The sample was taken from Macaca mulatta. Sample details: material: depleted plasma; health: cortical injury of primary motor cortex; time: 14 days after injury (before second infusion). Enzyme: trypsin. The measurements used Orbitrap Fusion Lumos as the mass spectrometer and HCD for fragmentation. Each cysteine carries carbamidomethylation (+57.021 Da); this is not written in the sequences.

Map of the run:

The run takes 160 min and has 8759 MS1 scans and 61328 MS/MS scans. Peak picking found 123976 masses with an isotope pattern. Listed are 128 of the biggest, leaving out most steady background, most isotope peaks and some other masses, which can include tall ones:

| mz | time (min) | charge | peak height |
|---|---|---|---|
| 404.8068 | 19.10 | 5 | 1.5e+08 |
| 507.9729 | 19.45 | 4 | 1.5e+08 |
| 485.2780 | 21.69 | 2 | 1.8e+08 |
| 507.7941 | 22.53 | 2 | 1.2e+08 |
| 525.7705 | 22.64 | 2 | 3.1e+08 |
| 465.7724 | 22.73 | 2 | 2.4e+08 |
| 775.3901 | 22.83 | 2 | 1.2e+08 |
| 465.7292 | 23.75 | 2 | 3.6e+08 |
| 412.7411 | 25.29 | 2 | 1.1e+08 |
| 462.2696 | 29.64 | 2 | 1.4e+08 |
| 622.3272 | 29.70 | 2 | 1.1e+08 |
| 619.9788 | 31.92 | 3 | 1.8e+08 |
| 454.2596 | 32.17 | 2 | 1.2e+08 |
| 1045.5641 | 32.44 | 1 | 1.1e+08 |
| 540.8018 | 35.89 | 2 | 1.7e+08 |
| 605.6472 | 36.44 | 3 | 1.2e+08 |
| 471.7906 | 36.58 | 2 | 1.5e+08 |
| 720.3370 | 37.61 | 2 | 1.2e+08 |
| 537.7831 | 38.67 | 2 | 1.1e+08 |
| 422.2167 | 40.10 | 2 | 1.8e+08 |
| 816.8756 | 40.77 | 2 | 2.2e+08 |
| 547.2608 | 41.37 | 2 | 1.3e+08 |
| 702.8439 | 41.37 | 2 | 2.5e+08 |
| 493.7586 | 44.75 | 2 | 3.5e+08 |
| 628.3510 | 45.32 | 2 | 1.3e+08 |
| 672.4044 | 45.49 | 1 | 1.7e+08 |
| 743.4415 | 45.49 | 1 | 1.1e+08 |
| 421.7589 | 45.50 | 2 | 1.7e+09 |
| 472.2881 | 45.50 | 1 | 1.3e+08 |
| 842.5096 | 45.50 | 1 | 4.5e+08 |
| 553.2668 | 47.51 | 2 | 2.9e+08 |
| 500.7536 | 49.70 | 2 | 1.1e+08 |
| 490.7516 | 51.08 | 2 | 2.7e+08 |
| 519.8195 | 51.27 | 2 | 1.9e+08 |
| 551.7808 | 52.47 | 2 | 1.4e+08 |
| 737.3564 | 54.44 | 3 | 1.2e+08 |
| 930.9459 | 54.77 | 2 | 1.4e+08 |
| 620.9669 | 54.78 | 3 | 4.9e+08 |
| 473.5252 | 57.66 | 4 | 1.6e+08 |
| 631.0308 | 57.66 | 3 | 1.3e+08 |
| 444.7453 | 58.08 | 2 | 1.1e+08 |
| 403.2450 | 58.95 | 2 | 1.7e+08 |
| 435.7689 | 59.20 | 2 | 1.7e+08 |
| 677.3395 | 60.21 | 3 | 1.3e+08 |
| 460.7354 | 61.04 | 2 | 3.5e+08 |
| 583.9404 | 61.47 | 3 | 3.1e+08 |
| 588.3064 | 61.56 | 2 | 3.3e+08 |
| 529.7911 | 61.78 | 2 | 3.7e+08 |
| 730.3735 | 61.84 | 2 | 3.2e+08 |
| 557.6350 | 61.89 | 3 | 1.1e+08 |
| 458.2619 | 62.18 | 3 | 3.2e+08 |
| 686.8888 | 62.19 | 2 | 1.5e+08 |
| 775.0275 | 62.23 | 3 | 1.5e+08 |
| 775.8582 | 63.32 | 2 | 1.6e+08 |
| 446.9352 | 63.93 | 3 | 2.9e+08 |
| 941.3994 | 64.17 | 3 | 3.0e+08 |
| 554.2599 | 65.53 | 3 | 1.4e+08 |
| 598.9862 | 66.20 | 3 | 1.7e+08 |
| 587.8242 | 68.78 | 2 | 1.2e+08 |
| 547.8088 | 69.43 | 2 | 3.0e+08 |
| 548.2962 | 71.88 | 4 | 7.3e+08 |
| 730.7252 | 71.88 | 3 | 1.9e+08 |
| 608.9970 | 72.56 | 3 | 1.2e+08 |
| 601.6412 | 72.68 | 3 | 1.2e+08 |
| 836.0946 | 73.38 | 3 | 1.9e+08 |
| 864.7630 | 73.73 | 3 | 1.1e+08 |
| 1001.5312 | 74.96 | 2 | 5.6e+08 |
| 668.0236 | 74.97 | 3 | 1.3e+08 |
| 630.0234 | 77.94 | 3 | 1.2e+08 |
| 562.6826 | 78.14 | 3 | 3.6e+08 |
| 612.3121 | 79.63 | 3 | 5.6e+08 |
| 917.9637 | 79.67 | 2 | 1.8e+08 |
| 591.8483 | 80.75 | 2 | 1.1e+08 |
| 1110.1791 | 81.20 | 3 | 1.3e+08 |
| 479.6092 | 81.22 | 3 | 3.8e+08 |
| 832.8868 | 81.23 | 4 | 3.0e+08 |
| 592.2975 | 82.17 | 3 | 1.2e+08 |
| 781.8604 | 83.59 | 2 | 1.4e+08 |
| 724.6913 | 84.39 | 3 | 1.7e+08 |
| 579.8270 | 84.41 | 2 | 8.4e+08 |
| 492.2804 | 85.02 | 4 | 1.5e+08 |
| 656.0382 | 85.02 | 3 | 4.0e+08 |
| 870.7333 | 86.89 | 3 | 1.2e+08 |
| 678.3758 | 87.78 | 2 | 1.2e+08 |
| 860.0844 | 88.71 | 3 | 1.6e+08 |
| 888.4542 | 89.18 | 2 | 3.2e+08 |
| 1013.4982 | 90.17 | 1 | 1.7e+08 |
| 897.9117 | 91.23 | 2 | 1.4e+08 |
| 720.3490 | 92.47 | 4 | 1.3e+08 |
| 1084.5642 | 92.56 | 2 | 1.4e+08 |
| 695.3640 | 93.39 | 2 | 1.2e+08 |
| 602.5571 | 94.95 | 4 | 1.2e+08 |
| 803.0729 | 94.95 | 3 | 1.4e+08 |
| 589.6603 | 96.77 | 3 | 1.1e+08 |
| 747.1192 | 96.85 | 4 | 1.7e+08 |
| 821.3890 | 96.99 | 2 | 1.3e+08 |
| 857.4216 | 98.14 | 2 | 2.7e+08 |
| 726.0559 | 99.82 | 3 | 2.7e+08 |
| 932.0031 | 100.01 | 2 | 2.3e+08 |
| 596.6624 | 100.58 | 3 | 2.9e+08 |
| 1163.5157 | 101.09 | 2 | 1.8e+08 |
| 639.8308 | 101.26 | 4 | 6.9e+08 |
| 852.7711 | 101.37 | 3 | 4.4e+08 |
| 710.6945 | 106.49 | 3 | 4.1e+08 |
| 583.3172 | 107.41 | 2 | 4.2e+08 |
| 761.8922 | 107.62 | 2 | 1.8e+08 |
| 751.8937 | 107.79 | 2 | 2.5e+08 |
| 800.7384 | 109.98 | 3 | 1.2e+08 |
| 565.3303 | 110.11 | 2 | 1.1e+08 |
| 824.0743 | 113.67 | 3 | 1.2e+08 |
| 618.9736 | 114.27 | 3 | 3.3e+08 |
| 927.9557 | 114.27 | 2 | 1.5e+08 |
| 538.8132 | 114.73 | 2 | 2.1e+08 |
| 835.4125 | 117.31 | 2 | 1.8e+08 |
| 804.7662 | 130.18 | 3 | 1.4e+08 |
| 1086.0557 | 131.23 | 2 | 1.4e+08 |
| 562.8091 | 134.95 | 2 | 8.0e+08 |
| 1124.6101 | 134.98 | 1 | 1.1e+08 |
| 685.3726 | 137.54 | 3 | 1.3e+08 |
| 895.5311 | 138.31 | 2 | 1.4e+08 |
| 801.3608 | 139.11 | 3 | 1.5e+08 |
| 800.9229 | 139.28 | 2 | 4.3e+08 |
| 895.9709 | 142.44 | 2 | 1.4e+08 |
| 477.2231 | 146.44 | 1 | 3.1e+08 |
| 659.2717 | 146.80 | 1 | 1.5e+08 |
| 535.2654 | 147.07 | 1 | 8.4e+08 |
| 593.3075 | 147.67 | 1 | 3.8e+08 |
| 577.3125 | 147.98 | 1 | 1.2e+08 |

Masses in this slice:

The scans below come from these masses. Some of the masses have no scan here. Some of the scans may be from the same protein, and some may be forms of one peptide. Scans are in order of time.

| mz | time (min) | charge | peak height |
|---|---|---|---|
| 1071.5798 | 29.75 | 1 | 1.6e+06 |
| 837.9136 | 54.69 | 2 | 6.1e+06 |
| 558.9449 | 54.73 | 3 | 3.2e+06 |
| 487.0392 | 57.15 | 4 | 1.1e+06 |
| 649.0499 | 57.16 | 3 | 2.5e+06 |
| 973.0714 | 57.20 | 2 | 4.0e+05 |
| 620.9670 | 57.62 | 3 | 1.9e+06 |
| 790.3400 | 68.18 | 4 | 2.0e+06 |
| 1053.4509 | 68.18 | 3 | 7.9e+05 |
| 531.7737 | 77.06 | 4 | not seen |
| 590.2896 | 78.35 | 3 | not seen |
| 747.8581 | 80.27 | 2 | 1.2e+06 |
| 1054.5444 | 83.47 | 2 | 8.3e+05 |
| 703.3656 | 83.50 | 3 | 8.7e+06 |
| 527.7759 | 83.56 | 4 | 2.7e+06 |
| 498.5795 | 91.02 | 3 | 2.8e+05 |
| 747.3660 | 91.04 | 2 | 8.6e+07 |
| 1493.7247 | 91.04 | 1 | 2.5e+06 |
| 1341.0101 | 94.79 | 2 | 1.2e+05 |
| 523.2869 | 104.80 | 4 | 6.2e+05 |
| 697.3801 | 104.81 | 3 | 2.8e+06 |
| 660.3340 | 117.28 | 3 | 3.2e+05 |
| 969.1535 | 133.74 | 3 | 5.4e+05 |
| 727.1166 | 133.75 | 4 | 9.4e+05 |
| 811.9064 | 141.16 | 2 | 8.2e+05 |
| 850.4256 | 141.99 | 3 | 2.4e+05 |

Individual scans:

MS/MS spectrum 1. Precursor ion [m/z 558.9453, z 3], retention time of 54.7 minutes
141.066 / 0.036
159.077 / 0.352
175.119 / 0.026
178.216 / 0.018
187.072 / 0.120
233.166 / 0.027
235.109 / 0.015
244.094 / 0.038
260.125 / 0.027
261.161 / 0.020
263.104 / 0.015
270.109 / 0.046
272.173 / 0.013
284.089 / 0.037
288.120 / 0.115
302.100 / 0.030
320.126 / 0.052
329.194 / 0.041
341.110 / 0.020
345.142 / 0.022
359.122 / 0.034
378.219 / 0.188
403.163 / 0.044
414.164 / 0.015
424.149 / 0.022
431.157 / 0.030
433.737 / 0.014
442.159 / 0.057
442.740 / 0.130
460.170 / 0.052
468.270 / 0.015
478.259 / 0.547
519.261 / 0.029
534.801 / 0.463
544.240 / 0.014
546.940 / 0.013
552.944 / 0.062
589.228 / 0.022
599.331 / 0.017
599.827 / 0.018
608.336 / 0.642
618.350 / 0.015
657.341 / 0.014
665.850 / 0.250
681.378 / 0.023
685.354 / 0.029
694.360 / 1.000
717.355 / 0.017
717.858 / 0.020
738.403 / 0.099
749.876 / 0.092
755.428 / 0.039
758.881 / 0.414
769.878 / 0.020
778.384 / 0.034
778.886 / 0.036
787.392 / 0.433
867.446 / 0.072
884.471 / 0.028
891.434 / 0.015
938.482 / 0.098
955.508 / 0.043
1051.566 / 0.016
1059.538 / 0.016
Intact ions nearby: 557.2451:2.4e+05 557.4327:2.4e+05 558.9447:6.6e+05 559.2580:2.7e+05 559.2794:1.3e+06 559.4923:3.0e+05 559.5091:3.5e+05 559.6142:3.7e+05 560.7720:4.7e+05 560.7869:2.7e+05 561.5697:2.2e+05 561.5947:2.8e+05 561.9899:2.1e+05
Best match: TGEGDFLAEGGGVRGPR
ID confidence: 0.99
Matched peaks:
175.119 → y1
272.173 → y2
329.194 → y3
755.428 → y8
378.219 → y8²⁺
884.471 → y9
442.740 → y9²⁺
955.508 → y10
478.259 → y10²⁺
534.801 → y11²⁺
608.336 → y12²⁺
665.850 → y13²⁺
694.360 → y14²⁺
758.881 → y15²⁺
787.392 → y16²⁺
159.077 → b2
288.120 → b3
345.142 → b4
460.170 → b5
468.270 → y4-NH3
681.378 → y7-NH3
738.403 → y8-NH3
867.446 → y9-NH3
433.737 → y9-H2O²⁺
938.482 → y10-NH3
1051.566 → y11-NH3
599.331 → y12-H2O²⁺
599.827 → y12-NH3²⁺
657.341 → y13-NH3²⁺
685.354 → y14-H2O²⁺
749.876 → y15-H2O²⁺
778.384 → y16-H2O²⁺
778.886 → y16-NH3²⁺
141.066 → b2-H2O
270.109 → b3-H2O
442.159 → b5-H2O
589.228 → b6-H2O
260.125 → a3
552.944 → p-H2O³⁺
187.072 → GE internal
233.166 → FL-CO internal
235.109 → DF-CO internal
244.094 → GEG internal
261.161 → FL internal
263.104 → DF internal
284.089 → EGD-H2O internal
302.100 → EGD internal
320.126 → GDF internal
359.122 → GEGD internal

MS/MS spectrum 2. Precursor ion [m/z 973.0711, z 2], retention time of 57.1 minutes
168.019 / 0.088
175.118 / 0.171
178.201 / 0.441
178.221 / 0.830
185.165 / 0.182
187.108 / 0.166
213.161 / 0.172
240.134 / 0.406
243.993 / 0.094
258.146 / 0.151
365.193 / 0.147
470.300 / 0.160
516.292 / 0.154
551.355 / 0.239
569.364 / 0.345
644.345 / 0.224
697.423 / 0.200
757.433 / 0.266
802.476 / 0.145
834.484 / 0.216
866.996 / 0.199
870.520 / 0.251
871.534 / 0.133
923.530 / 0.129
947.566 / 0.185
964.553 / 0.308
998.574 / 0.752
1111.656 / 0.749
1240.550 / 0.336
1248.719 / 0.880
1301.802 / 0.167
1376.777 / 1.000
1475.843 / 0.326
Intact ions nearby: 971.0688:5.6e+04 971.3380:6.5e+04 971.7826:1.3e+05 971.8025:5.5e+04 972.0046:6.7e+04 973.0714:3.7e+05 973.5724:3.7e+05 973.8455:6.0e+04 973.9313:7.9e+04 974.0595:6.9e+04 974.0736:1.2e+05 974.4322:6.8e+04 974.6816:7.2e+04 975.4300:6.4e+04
Best match: VIEKVQHIQLLQQNVR
ID confidence: 0.99
Matched peaks:
175.118 → y1
516.292 → y4
644.345 → y5
757.433 → y6
870.520 → y7
998.574 → y8
1111.656 → y9
1248.719 → y10
1376.777 → y11
1475.843 → y12
802.476 → y13²⁺
866.996 → y14²⁺
923.530 → y15²⁺
213.161 → b2
470.300 → b4
569.364 → b5
697.423 → b6
834.484 → b7
947.566 → b8
1301.802 → b11
551.355 → b5-H2O
185.165 → a2
964.553 → p-NH3²⁺
240.134 → EK-H2O internal
258.146 → EK internal
365.193 → VQH internal

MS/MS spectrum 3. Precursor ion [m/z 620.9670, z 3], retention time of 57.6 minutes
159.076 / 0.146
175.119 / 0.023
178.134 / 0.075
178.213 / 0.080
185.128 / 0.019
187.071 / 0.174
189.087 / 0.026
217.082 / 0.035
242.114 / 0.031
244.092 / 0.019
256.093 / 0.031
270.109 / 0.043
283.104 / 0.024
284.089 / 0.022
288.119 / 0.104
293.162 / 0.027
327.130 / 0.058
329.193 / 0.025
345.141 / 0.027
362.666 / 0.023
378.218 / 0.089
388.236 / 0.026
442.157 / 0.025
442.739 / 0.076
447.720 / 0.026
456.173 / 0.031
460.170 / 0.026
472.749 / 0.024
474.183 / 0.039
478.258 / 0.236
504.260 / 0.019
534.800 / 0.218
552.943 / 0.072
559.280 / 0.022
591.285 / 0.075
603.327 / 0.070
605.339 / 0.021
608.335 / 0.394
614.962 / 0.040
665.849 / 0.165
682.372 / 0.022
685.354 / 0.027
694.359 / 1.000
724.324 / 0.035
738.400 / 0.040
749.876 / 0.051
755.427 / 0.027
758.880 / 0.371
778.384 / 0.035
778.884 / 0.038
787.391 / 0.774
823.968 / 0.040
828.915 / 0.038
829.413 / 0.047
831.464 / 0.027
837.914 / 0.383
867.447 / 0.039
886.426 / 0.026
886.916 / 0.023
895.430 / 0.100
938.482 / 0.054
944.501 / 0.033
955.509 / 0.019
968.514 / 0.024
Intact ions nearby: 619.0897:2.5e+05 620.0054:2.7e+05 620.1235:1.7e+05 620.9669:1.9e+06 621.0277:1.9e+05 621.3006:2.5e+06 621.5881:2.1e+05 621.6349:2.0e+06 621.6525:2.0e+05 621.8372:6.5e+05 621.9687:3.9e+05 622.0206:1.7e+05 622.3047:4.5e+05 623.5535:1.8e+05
Relative to scan 1, this peptide measures about 186.07 Da heavier. Shared peaks include scan 1's y10, y10²⁺, y11²⁺, y12²⁺, y13²⁺, y14²⁺, y15²⁺ and y16²⁺. Moved by the same mass: that scan's b2 to 345.141 (b4 here), b3 to 474.183 (b5 here).
Best match: ADTGEGDFLAEGGGVRGPR
ID confidence: 0.99
Matched peaks:
175.119 → y1
329.193 → y3
755.427 → y8
378.218 → y8²⁺
442.739 → y9²⁺
955.509 → y10
478.258 → y10²⁺
534.800 → y11²⁺
608.335 → y12²⁺
665.849 → y13²⁺
694.359 → y14²⁺
758.880 → y15²⁺
787.391 → y16²⁺
837.914 → y17²⁺
895.430 → y18²⁺
187.071 → b2
288.119 → b3
345.141 → b4
474.183 → b5
738.400 → y8-NH3
867.447 → y9-NH3
938.482 → y10-NH3
685.354 → y14-H2O²⁺
749.876 → y15-H2O²⁺
778.384 → y16-H2O²⁺
778.884 → y16-NH3²⁺
828.915 → y17-H2O²⁺
886.426 → y18-H2O²⁺
886.916 → y18-NH3²⁺
270.109 → b3-H2O
327.130 → b4-H2O
456.173 → b5-H2O
159.076 → a2
614.962 → p-H2O³⁺
185.128 → LA internal
189.087 → DT-CO internal
217.082 → DT internal
244.092 → GEG internal
829.413 → y17-H2O²⁺ iso1

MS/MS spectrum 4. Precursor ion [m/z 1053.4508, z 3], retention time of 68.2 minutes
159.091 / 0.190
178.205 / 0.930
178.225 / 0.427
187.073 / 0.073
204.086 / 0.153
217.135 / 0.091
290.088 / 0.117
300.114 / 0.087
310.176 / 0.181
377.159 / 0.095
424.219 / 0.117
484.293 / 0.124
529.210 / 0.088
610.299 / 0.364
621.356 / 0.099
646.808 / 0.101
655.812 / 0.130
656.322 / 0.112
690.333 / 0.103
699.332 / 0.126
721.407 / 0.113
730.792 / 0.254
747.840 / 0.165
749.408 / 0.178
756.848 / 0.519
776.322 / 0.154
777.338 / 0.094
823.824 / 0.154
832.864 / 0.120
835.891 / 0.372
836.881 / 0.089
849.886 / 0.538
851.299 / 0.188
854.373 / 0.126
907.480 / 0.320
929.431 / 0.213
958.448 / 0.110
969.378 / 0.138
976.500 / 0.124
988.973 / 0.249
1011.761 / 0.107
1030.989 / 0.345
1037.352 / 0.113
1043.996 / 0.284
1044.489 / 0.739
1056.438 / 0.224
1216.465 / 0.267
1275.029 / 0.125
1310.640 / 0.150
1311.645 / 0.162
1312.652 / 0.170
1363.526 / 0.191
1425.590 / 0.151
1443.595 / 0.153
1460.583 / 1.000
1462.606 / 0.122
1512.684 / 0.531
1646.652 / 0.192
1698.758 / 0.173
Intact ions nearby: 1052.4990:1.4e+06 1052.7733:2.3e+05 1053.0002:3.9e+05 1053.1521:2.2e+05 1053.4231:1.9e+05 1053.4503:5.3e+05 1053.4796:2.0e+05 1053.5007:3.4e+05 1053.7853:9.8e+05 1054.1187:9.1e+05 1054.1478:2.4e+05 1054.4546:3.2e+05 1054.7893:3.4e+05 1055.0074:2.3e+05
Best match: VVERHQSACKDSDWPFCSDEDWNYK
ID confidence: 0.99
Matched peaks:
310.176 → y2
424.219 → y3
610.299 → y4
854.373 → y6
969.378 → y7
1056.438 → y8
1216.465 → y9
1363.526 → y10
1460.583 → y11
730.792 → y11²⁺
1646.652 → y12
823.824 → y12²⁺
484.293 → b4
621.356 → b5
749.408 → b6
907.480 → b8
1310.640 → b11
655.812 → b11²⁺
699.332 → b12²⁺
1512.684 → b13
756.848 → b13²⁺
1698.758 → b14
849.886 → b14²⁺
1275.029 → b21²⁺
646.808 → b11-H2O²⁺
690.333 → b12-H2O²⁺
747.840 → b13-H2O²⁺
721.407 → a6
159.091 → imm(W)
1311.645 → b11 iso1
1312.652 → b11 iso2

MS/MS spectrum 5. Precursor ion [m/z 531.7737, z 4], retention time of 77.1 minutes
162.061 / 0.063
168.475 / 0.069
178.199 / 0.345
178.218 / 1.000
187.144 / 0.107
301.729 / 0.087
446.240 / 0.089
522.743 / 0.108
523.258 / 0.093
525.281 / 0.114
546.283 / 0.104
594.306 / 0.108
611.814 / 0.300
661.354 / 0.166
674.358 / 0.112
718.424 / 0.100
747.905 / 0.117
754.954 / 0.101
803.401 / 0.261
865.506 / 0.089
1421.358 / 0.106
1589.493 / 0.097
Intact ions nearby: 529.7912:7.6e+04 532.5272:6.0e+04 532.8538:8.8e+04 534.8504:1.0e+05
Best match: M[+15.9949]KGLIDEVNQDFTSRINK
ID confidence: 0.90
Matched peaks:
718.424 → y6
611.814 → y10²⁺
661.354 → y11²⁺
446.240 → b4
674.358 → b6
803.401 → b7
546.283 → y9-NH3²⁺

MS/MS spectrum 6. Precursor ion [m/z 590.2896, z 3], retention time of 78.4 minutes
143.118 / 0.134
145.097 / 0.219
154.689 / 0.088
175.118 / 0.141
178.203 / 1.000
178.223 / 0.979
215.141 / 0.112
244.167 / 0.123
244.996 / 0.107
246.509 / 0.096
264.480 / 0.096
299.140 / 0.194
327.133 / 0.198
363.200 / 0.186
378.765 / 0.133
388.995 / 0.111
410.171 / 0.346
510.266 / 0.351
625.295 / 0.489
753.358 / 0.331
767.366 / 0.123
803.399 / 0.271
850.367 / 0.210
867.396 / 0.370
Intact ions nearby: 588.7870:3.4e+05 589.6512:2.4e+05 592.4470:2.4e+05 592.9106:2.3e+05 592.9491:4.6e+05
Best match: M[+15.9949]KGLIDEVNQDFTSR
ID confidence: 0.99
Matched peaks:
175.118 → y1
363.200 → y3
510.266 → y4
625.295 → y5
753.358 → y6
867.396 → y7
803.399 → b7
850.367 → y7-NH3

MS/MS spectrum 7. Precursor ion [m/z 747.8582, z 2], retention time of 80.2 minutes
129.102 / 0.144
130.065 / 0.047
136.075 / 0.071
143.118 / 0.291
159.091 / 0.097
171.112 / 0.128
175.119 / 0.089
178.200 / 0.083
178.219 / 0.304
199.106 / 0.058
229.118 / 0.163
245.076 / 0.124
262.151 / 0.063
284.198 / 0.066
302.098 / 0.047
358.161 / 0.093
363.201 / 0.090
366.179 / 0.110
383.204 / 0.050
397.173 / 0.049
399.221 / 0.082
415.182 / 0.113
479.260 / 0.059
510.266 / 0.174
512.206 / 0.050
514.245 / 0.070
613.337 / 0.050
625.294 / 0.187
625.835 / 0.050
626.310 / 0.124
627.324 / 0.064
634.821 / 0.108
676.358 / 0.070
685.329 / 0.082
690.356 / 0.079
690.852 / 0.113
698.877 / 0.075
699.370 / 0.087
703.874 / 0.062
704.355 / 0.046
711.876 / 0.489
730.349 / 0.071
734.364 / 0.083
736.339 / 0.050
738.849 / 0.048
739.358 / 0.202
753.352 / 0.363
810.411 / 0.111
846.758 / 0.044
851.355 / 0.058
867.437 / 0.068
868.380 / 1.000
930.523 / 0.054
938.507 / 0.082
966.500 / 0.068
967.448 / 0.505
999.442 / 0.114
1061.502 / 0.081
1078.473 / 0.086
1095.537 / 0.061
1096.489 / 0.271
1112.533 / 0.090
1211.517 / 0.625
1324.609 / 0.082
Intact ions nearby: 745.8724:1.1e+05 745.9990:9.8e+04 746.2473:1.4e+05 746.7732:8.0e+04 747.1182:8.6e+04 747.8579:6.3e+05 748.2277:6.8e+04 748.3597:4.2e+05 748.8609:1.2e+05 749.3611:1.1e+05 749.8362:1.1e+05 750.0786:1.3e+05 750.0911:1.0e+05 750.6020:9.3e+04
Against scan 6, the neutral mass is about 274.15 Da lighter. Shared peaks include that scan's y1, y3, y4, y5 and y6.
Best match: GLIDEVN[+0.9840]QDFTSR
ID confidence: 0.98
Matched peaks:
175.119 → y1
262.151 → y2
363.201 → y3
510.266 → y4
625.294 → y5
753.352 → y6
868.380 → y7
967.448 → y8
1096.489 → y9
1211.517 → y10
1324.609 → y11
171.112 → b2
284.198 → b3
399.221 → b4
851.355 → y7-NH3
1078.473 → y9-H2O
143.118 → a2
738.849 → p-H2O²⁺
229.118 → ID internal
245.076 → DE internal
358.161 → IDE internal

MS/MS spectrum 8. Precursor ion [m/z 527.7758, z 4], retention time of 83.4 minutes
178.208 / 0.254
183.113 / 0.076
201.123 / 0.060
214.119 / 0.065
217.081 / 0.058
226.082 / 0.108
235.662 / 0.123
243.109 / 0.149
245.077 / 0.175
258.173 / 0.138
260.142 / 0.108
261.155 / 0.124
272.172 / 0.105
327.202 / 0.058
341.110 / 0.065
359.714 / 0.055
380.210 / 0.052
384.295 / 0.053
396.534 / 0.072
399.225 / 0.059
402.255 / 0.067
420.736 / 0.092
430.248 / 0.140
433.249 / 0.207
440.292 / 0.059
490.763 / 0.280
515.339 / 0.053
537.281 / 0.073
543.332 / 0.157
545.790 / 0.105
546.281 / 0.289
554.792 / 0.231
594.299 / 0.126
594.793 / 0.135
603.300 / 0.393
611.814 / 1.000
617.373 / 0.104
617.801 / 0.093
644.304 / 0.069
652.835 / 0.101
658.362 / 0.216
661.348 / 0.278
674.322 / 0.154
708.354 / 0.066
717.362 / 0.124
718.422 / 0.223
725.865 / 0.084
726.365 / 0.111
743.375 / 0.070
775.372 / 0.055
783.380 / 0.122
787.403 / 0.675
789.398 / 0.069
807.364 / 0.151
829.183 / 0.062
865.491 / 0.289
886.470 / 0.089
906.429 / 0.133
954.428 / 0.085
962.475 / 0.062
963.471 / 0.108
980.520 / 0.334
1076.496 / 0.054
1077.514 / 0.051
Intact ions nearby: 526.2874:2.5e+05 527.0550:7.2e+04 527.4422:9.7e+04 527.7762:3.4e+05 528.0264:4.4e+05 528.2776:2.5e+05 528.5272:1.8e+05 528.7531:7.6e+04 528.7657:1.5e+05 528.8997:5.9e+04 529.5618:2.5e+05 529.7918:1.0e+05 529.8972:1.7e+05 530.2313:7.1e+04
Against scan 5, the neutral mass is about 15.99 Da lighter. The peaks in common include that scan's y6, y10²⁺ and y11²⁺. Moved by the same mass: scan 5's b4 to 430.248, b6 to 658.362, b7 to 787.403.
Best match: MKGLIDEVNQDFTSRINK
ID confidence: 0.99
Matched peaks:
261.155 → y2
617.373 → y5
718.422 → y6
359.714 → y6²⁺
865.491 → y7
433.249 → y7²⁺
980.520 → y8
490.763 → y8²⁺
554.792 → y9²⁺
611.814 → y10²⁺
661.348 → y11²⁺
725.865 → y12²⁺
783.380 → y13²⁺
260.142 → b2
430.248 → b4
543.332 → b5
272.172 → b5²⁺
658.362 → b6
787.403 → b7
886.470 → b8
545.790 → y9-H2O²⁺
546.281 → y9-NH3²⁺
603.300 → y10-NH3²⁺
652.835 → y11-NH3²⁺
717.362 → y12-NH3²⁺
402.255 → a4
515.339 → a5
214.119 → VN internal
217.081 → DE-CO internal
243.109 → NQ internal
245.077 → DE internal
399.225 → GLID internal
726.365 → y12²⁺ iso1

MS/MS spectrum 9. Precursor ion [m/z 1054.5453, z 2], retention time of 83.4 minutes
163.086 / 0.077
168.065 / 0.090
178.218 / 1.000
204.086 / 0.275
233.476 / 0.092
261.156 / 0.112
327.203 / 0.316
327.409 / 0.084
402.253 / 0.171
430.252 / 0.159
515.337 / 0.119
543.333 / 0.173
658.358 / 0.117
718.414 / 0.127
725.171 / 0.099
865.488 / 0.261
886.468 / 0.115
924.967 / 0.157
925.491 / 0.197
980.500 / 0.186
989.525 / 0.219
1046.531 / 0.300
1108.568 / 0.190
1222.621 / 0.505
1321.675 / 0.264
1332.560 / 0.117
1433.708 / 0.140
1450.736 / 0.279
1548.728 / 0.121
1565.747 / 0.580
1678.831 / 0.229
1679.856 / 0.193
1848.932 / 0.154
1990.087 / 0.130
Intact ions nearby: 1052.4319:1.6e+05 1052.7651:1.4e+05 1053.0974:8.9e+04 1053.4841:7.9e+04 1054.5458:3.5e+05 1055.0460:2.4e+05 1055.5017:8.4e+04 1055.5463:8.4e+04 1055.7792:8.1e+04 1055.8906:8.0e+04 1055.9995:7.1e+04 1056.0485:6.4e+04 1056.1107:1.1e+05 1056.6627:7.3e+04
The same neutral mass as scan 8, in a different charge state and at about the same time. Shared peaks include that scan's b4, b5, b6, b8, y2, y6, y7 and y8.
Best match: MKGLIDEVNQDFTSRINK
ID confidence: 0.99
Matched peaks:
261.156 → y2
718.414 → y6
865.488 → y7
980.500 → y8
1108.568 → y9
1222.621 → y10
1321.675 → y11
1450.736 → y12
1565.747 → y13
1678.831 → y14
1848.932 → y16
924.967 → y16²⁺
430.252 → b4
543.333 → b5
658.358 → b6
886.468 → b8
1433.708 → y12-NH3
1548.728 → y13-NH3
402.253 → a4
515.337 → a5

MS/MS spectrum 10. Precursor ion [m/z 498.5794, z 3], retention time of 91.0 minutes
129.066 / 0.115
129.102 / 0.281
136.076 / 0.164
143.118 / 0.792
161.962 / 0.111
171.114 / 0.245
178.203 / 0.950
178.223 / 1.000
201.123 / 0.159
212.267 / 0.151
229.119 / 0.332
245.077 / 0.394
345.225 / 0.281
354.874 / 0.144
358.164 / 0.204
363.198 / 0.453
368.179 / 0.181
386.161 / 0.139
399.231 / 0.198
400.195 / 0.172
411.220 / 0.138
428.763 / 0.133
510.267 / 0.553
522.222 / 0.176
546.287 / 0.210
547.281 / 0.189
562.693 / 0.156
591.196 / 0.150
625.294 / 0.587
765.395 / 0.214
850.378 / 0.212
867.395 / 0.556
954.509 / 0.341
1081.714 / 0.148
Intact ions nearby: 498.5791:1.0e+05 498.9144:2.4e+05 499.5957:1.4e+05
Relative to scan 7, the neutral mass is about 0.99 Da lighter. The peaks in common include scan 7's b2, y3, y4 and y5. Moved by the same mass: that scan's y7 to 867.395.
Best match: GLIDEVNQDFTSR
ID confidence: 0.99
Matched peaks:
363.198 → y3
510.267 → y4
625.294 → y5
867.395 → y7
171.114 → b2
368.179 → y6-H2O²⁺
143.118 → a2
358.164 → IDE internal

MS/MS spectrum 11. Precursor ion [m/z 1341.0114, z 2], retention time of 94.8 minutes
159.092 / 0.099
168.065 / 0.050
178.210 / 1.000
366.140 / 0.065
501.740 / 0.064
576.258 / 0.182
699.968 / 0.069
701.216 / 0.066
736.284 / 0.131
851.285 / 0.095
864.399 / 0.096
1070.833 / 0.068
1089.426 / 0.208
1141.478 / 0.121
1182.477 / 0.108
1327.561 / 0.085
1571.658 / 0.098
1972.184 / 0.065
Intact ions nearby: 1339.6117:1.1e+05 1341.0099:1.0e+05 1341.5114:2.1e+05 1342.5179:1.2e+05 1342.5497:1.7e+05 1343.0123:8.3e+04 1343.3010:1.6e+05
Best match: DSDWPFCSDEDWNYKCPSGCR
ID confidence: 0.90
Matched peaks:
576.258 → y5
736.284 → y6
1141.478 → y9
1327.561 → y10
1571.658 → y12
1089.426 → y17²⁺
1182.477 → y18²⁺
159.092 → imm(W)

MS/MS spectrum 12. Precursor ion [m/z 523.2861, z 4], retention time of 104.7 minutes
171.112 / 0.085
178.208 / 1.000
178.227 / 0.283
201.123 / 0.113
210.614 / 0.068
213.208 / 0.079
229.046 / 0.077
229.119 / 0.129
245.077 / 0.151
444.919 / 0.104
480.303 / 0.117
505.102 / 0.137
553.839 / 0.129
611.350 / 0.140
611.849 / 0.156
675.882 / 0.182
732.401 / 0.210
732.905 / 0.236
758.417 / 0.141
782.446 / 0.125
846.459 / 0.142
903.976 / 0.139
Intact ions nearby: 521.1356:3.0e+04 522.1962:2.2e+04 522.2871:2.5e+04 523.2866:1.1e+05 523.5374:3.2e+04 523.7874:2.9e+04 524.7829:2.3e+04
Best match: GLIDEVNQDFTSRINKLK
ID confidence: 0.90
Matched peaks:
480.303 → y8²⁺
553.839 → y9²⁺
611.350 → y10²⁺
732.401 → y12²⁺
846.459 → y14²⁺
903.976 → y15²⁺
171.112 → b2
611.849 → y10²⁺ iso1
732.905 → y12²⁺ iso1

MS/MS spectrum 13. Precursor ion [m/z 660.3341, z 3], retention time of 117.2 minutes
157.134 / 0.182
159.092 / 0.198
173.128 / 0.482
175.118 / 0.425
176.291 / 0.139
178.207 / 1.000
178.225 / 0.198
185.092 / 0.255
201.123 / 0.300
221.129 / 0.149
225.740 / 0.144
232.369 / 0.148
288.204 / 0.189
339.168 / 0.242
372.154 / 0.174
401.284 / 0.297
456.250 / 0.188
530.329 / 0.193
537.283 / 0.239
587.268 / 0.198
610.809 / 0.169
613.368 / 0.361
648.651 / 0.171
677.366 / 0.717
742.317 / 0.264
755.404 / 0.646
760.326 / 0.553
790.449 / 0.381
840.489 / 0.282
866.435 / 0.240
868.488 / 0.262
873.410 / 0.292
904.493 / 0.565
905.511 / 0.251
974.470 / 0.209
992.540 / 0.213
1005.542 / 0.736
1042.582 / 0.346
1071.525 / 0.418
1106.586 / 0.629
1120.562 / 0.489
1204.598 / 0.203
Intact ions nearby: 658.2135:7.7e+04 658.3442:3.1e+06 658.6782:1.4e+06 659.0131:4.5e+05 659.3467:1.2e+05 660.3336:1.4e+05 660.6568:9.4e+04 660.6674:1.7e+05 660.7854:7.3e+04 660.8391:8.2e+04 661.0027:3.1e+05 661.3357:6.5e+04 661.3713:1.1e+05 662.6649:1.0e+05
Best match: NNKDSNSLTTNIM[+15.9949]EILR
ID confidence: 0.99
Matched peaks:
175.118 → y1
288.204 → y2
401.284 → y3
530.329 → y4
677.366 → y5
790.449 → y6
904.493 → y7
1005.542 → y8
1106.586 → y9
760.326 → b7
873.410 → b8
613.368 → y5-CH4SO
840.489 → y7-CH4SO
742.317 → b7-H2O
372.154 → b7-NH3²⁺
173.128 → SL-CO internal
201.123 → SL internal

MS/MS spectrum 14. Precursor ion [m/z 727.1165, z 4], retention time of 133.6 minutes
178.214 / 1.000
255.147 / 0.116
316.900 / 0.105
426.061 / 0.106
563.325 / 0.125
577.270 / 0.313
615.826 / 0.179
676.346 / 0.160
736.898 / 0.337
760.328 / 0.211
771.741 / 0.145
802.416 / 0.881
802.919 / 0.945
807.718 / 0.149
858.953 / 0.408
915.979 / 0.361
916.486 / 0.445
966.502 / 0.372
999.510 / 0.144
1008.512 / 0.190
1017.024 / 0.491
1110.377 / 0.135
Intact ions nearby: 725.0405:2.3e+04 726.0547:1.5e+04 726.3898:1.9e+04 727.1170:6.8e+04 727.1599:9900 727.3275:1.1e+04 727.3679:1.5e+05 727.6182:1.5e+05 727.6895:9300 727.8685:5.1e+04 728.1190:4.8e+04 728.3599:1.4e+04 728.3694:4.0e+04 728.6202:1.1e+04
Best match: NNKDSNSLTTNIMEILRGDIVSSNNR
ID confidence: 0.90
Matched peaks:
577.270 → y5
676.346 → y6
615.826 → y11²⁺
736.898 → y13²⁺
802.416 → y14²⁺
858.953 → y15²⁺
915.979 → y16²⁺
966.502 → y17²⁺
1017.024 → y18²⁺
760.328 → b7
1008.512 → y18-NH3²⁺
802.919 → y14²⁺ iso1
916.486 → y16²⁺ iso1

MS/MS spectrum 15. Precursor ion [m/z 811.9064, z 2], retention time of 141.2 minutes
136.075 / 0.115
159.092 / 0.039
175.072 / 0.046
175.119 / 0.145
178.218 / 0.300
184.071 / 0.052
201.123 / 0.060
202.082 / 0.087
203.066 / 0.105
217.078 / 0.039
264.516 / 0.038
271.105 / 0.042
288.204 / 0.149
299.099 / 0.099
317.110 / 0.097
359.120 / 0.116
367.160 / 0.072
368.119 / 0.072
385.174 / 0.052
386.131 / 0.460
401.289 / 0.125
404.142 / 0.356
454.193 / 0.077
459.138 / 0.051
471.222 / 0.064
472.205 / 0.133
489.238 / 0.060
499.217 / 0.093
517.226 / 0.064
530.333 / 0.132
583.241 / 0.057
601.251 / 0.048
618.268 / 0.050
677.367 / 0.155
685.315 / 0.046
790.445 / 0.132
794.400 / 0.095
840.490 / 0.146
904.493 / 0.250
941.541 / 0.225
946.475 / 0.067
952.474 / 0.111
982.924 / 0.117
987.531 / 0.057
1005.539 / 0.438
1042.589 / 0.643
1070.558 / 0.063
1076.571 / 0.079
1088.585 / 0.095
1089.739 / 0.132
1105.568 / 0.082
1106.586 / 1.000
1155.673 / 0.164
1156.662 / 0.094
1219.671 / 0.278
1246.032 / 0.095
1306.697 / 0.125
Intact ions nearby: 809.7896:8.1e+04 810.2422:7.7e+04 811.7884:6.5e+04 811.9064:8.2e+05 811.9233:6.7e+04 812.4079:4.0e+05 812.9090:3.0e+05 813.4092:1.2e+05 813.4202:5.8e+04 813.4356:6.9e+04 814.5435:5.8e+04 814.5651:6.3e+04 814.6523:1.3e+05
Against scan 13, this peptide measures about 356.18 Da lighter. Recurring here: scan 13's y2, y3, y4, y5, y6, y7, y8 and y9. Shifted by that mass: scan 13's b7 to 404.142 (b4 here), b8 to 517.226 (b5 here).
Best match: DSNSLTTNIM[+15.9949]EILR
ID confidence: 0.99
Matched peaks:
175.119 → y1
288.204 → y2
401.289 → y3
530.333 → y4
677.367 → y5
790.445 → y6
904.493 → y7
1005.539 → y8
1106.586 → y9
1219.671 → y10
1306.697 → y11
203.066 → b2
317.110 → b3
404.142 → b4
517.226 → b5
618.268 → b6
840.490 → y7-CH4SO
941.541 → y8-CH4SO
987.531 → y8-H2O
1042.589 → y9-CH4SO
1088.585 → y9-H2O
1155.673 → y10-CH4SO
299.099 → b3-H2O
386.131 → b4-H2O
499.217 → b5-H2O
601.251 → b6-NH3
175.072 → a2
184.071 → SN-H2O internal
201.123 → SL internal
202.082 → SN internal

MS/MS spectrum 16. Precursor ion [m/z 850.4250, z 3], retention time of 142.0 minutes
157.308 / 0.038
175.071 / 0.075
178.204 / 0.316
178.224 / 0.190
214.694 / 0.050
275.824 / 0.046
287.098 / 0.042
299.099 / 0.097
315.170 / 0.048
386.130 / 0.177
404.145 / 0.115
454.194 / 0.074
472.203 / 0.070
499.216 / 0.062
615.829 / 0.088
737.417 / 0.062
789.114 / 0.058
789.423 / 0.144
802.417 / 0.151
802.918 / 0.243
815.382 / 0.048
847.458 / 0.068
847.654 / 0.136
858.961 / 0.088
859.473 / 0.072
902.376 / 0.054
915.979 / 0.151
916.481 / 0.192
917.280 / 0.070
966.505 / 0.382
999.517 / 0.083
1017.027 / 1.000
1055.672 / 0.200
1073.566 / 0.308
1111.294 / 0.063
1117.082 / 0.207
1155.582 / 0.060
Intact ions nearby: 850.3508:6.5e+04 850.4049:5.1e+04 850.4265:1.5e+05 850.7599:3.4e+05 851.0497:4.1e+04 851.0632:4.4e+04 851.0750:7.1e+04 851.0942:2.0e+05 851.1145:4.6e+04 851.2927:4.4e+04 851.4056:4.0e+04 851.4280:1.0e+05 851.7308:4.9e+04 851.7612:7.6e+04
Relative to scan 14, the neutral mass is about 356.18 Da lighter. Shared peaks include scan 14's y11²⁺, y14²⁺, y15²⁺, y16²⁺, y17²⁺ and y18²⁺. Moved by the same mass: scan 14's b7 to 404.145 (b4 here).
Best match: DSNSLTTNIMEILRGDIVSSNNR
ID confidence: 0.90
Matched peaks:
789.423 → y7
615.829 → y11²⁺
802.417 → y14²⁺
858.961 → y15²⁺
915.979 → y16²⁺
966.505 → y17²⁺
1017.027 → y18²⁺
1073.566 → y19²⁺
1117.082 → y20²⁺
404.145 → b4
299.099 → b3-H2O
386.130 → b4-H2O
499.216 → b5-H2O
175.071 → a2
315.170 → NSL internal
802.918 → y14²⁺ iso1
916.481 → y16²⁺ iso1

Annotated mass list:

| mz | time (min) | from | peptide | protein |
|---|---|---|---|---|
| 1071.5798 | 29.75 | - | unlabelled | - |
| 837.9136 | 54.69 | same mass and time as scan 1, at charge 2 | TGEGDFLAEGGGVRGPR | FGA |
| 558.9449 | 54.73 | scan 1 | TGEGDFLAEGGGVRGPR | FGA |
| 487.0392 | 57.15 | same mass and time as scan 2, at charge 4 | VIEKVQHIQLLQQNVR | FGA |
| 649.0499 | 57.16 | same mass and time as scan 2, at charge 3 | VIEKVQHIQLLQQNVR | FGA |
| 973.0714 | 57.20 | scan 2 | VIEKVQHIQLLQQNVR | FGA |
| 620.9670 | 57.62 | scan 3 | ADTGEGDFLAEGGGVRGPR | FGA |
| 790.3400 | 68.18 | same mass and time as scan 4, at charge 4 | VVERHQSACKDSDWPFCSDEDWNYK | FGA |
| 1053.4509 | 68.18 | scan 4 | VVERHQSACKDSDWPFCSDEDWNYK | FGA |
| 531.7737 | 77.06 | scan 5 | M[+15.9949]KGLIDEVNQDFTSRINK | FGA |
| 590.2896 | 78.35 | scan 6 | M[+15.9949]KGLIDEVNQDFTSR | FGA |
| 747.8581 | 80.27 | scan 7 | GLIDEVN[+0.9840]QDFTSR | FGA |
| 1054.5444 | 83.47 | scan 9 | MKGLIDEVNQDFTSRINK | FGA |
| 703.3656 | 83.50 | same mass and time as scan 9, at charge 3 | MKGLIDEVNQDFTSRINK | FGA |
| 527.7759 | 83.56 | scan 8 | MKGLIDEVNQDFTSRINK | FGA |
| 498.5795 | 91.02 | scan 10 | GLIDEVNQDFTSR | FGA |
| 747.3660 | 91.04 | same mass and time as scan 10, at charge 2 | GLIDEVNQDFTSR | FGA |
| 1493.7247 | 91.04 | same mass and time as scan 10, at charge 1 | GLIDEVNQDFTSR | FGA |
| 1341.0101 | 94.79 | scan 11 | DSDWPFCSDEDWNYKCPSGCR | FGA |
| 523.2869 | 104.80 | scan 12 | GLIDEVNQDFTSRINKLK | FGA |
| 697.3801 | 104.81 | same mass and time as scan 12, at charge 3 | GLIDEVNQDFTSRINKLK | FGA |
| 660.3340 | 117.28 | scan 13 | NNKDSNSLTTNIM[+15.9949]EILR | FGA |
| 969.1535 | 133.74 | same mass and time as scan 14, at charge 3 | NNKDSNSLTTNIMEILRGDIVSSNNR | FGA |
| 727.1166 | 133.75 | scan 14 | NNKDSNSLTTNIMEILRGDIVSSNNR | FGA |
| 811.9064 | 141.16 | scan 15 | DSNSLTTNIM[+15.9949]EILR | FGA |
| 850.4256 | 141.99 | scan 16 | DSNSLTTNIMEILRGDIVSSNNR | FGA |

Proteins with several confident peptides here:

- Scans 1, 2, 3, 4, 5, 6, 7, 8, 9, 10, 11, 12, 13, 14, 15 and 16: 13 peptides of Fibrinogen alpha chain (FGA, F6UZ60). These scans cover residues 47-116, 125-150 and 172-187 of its 928 residues.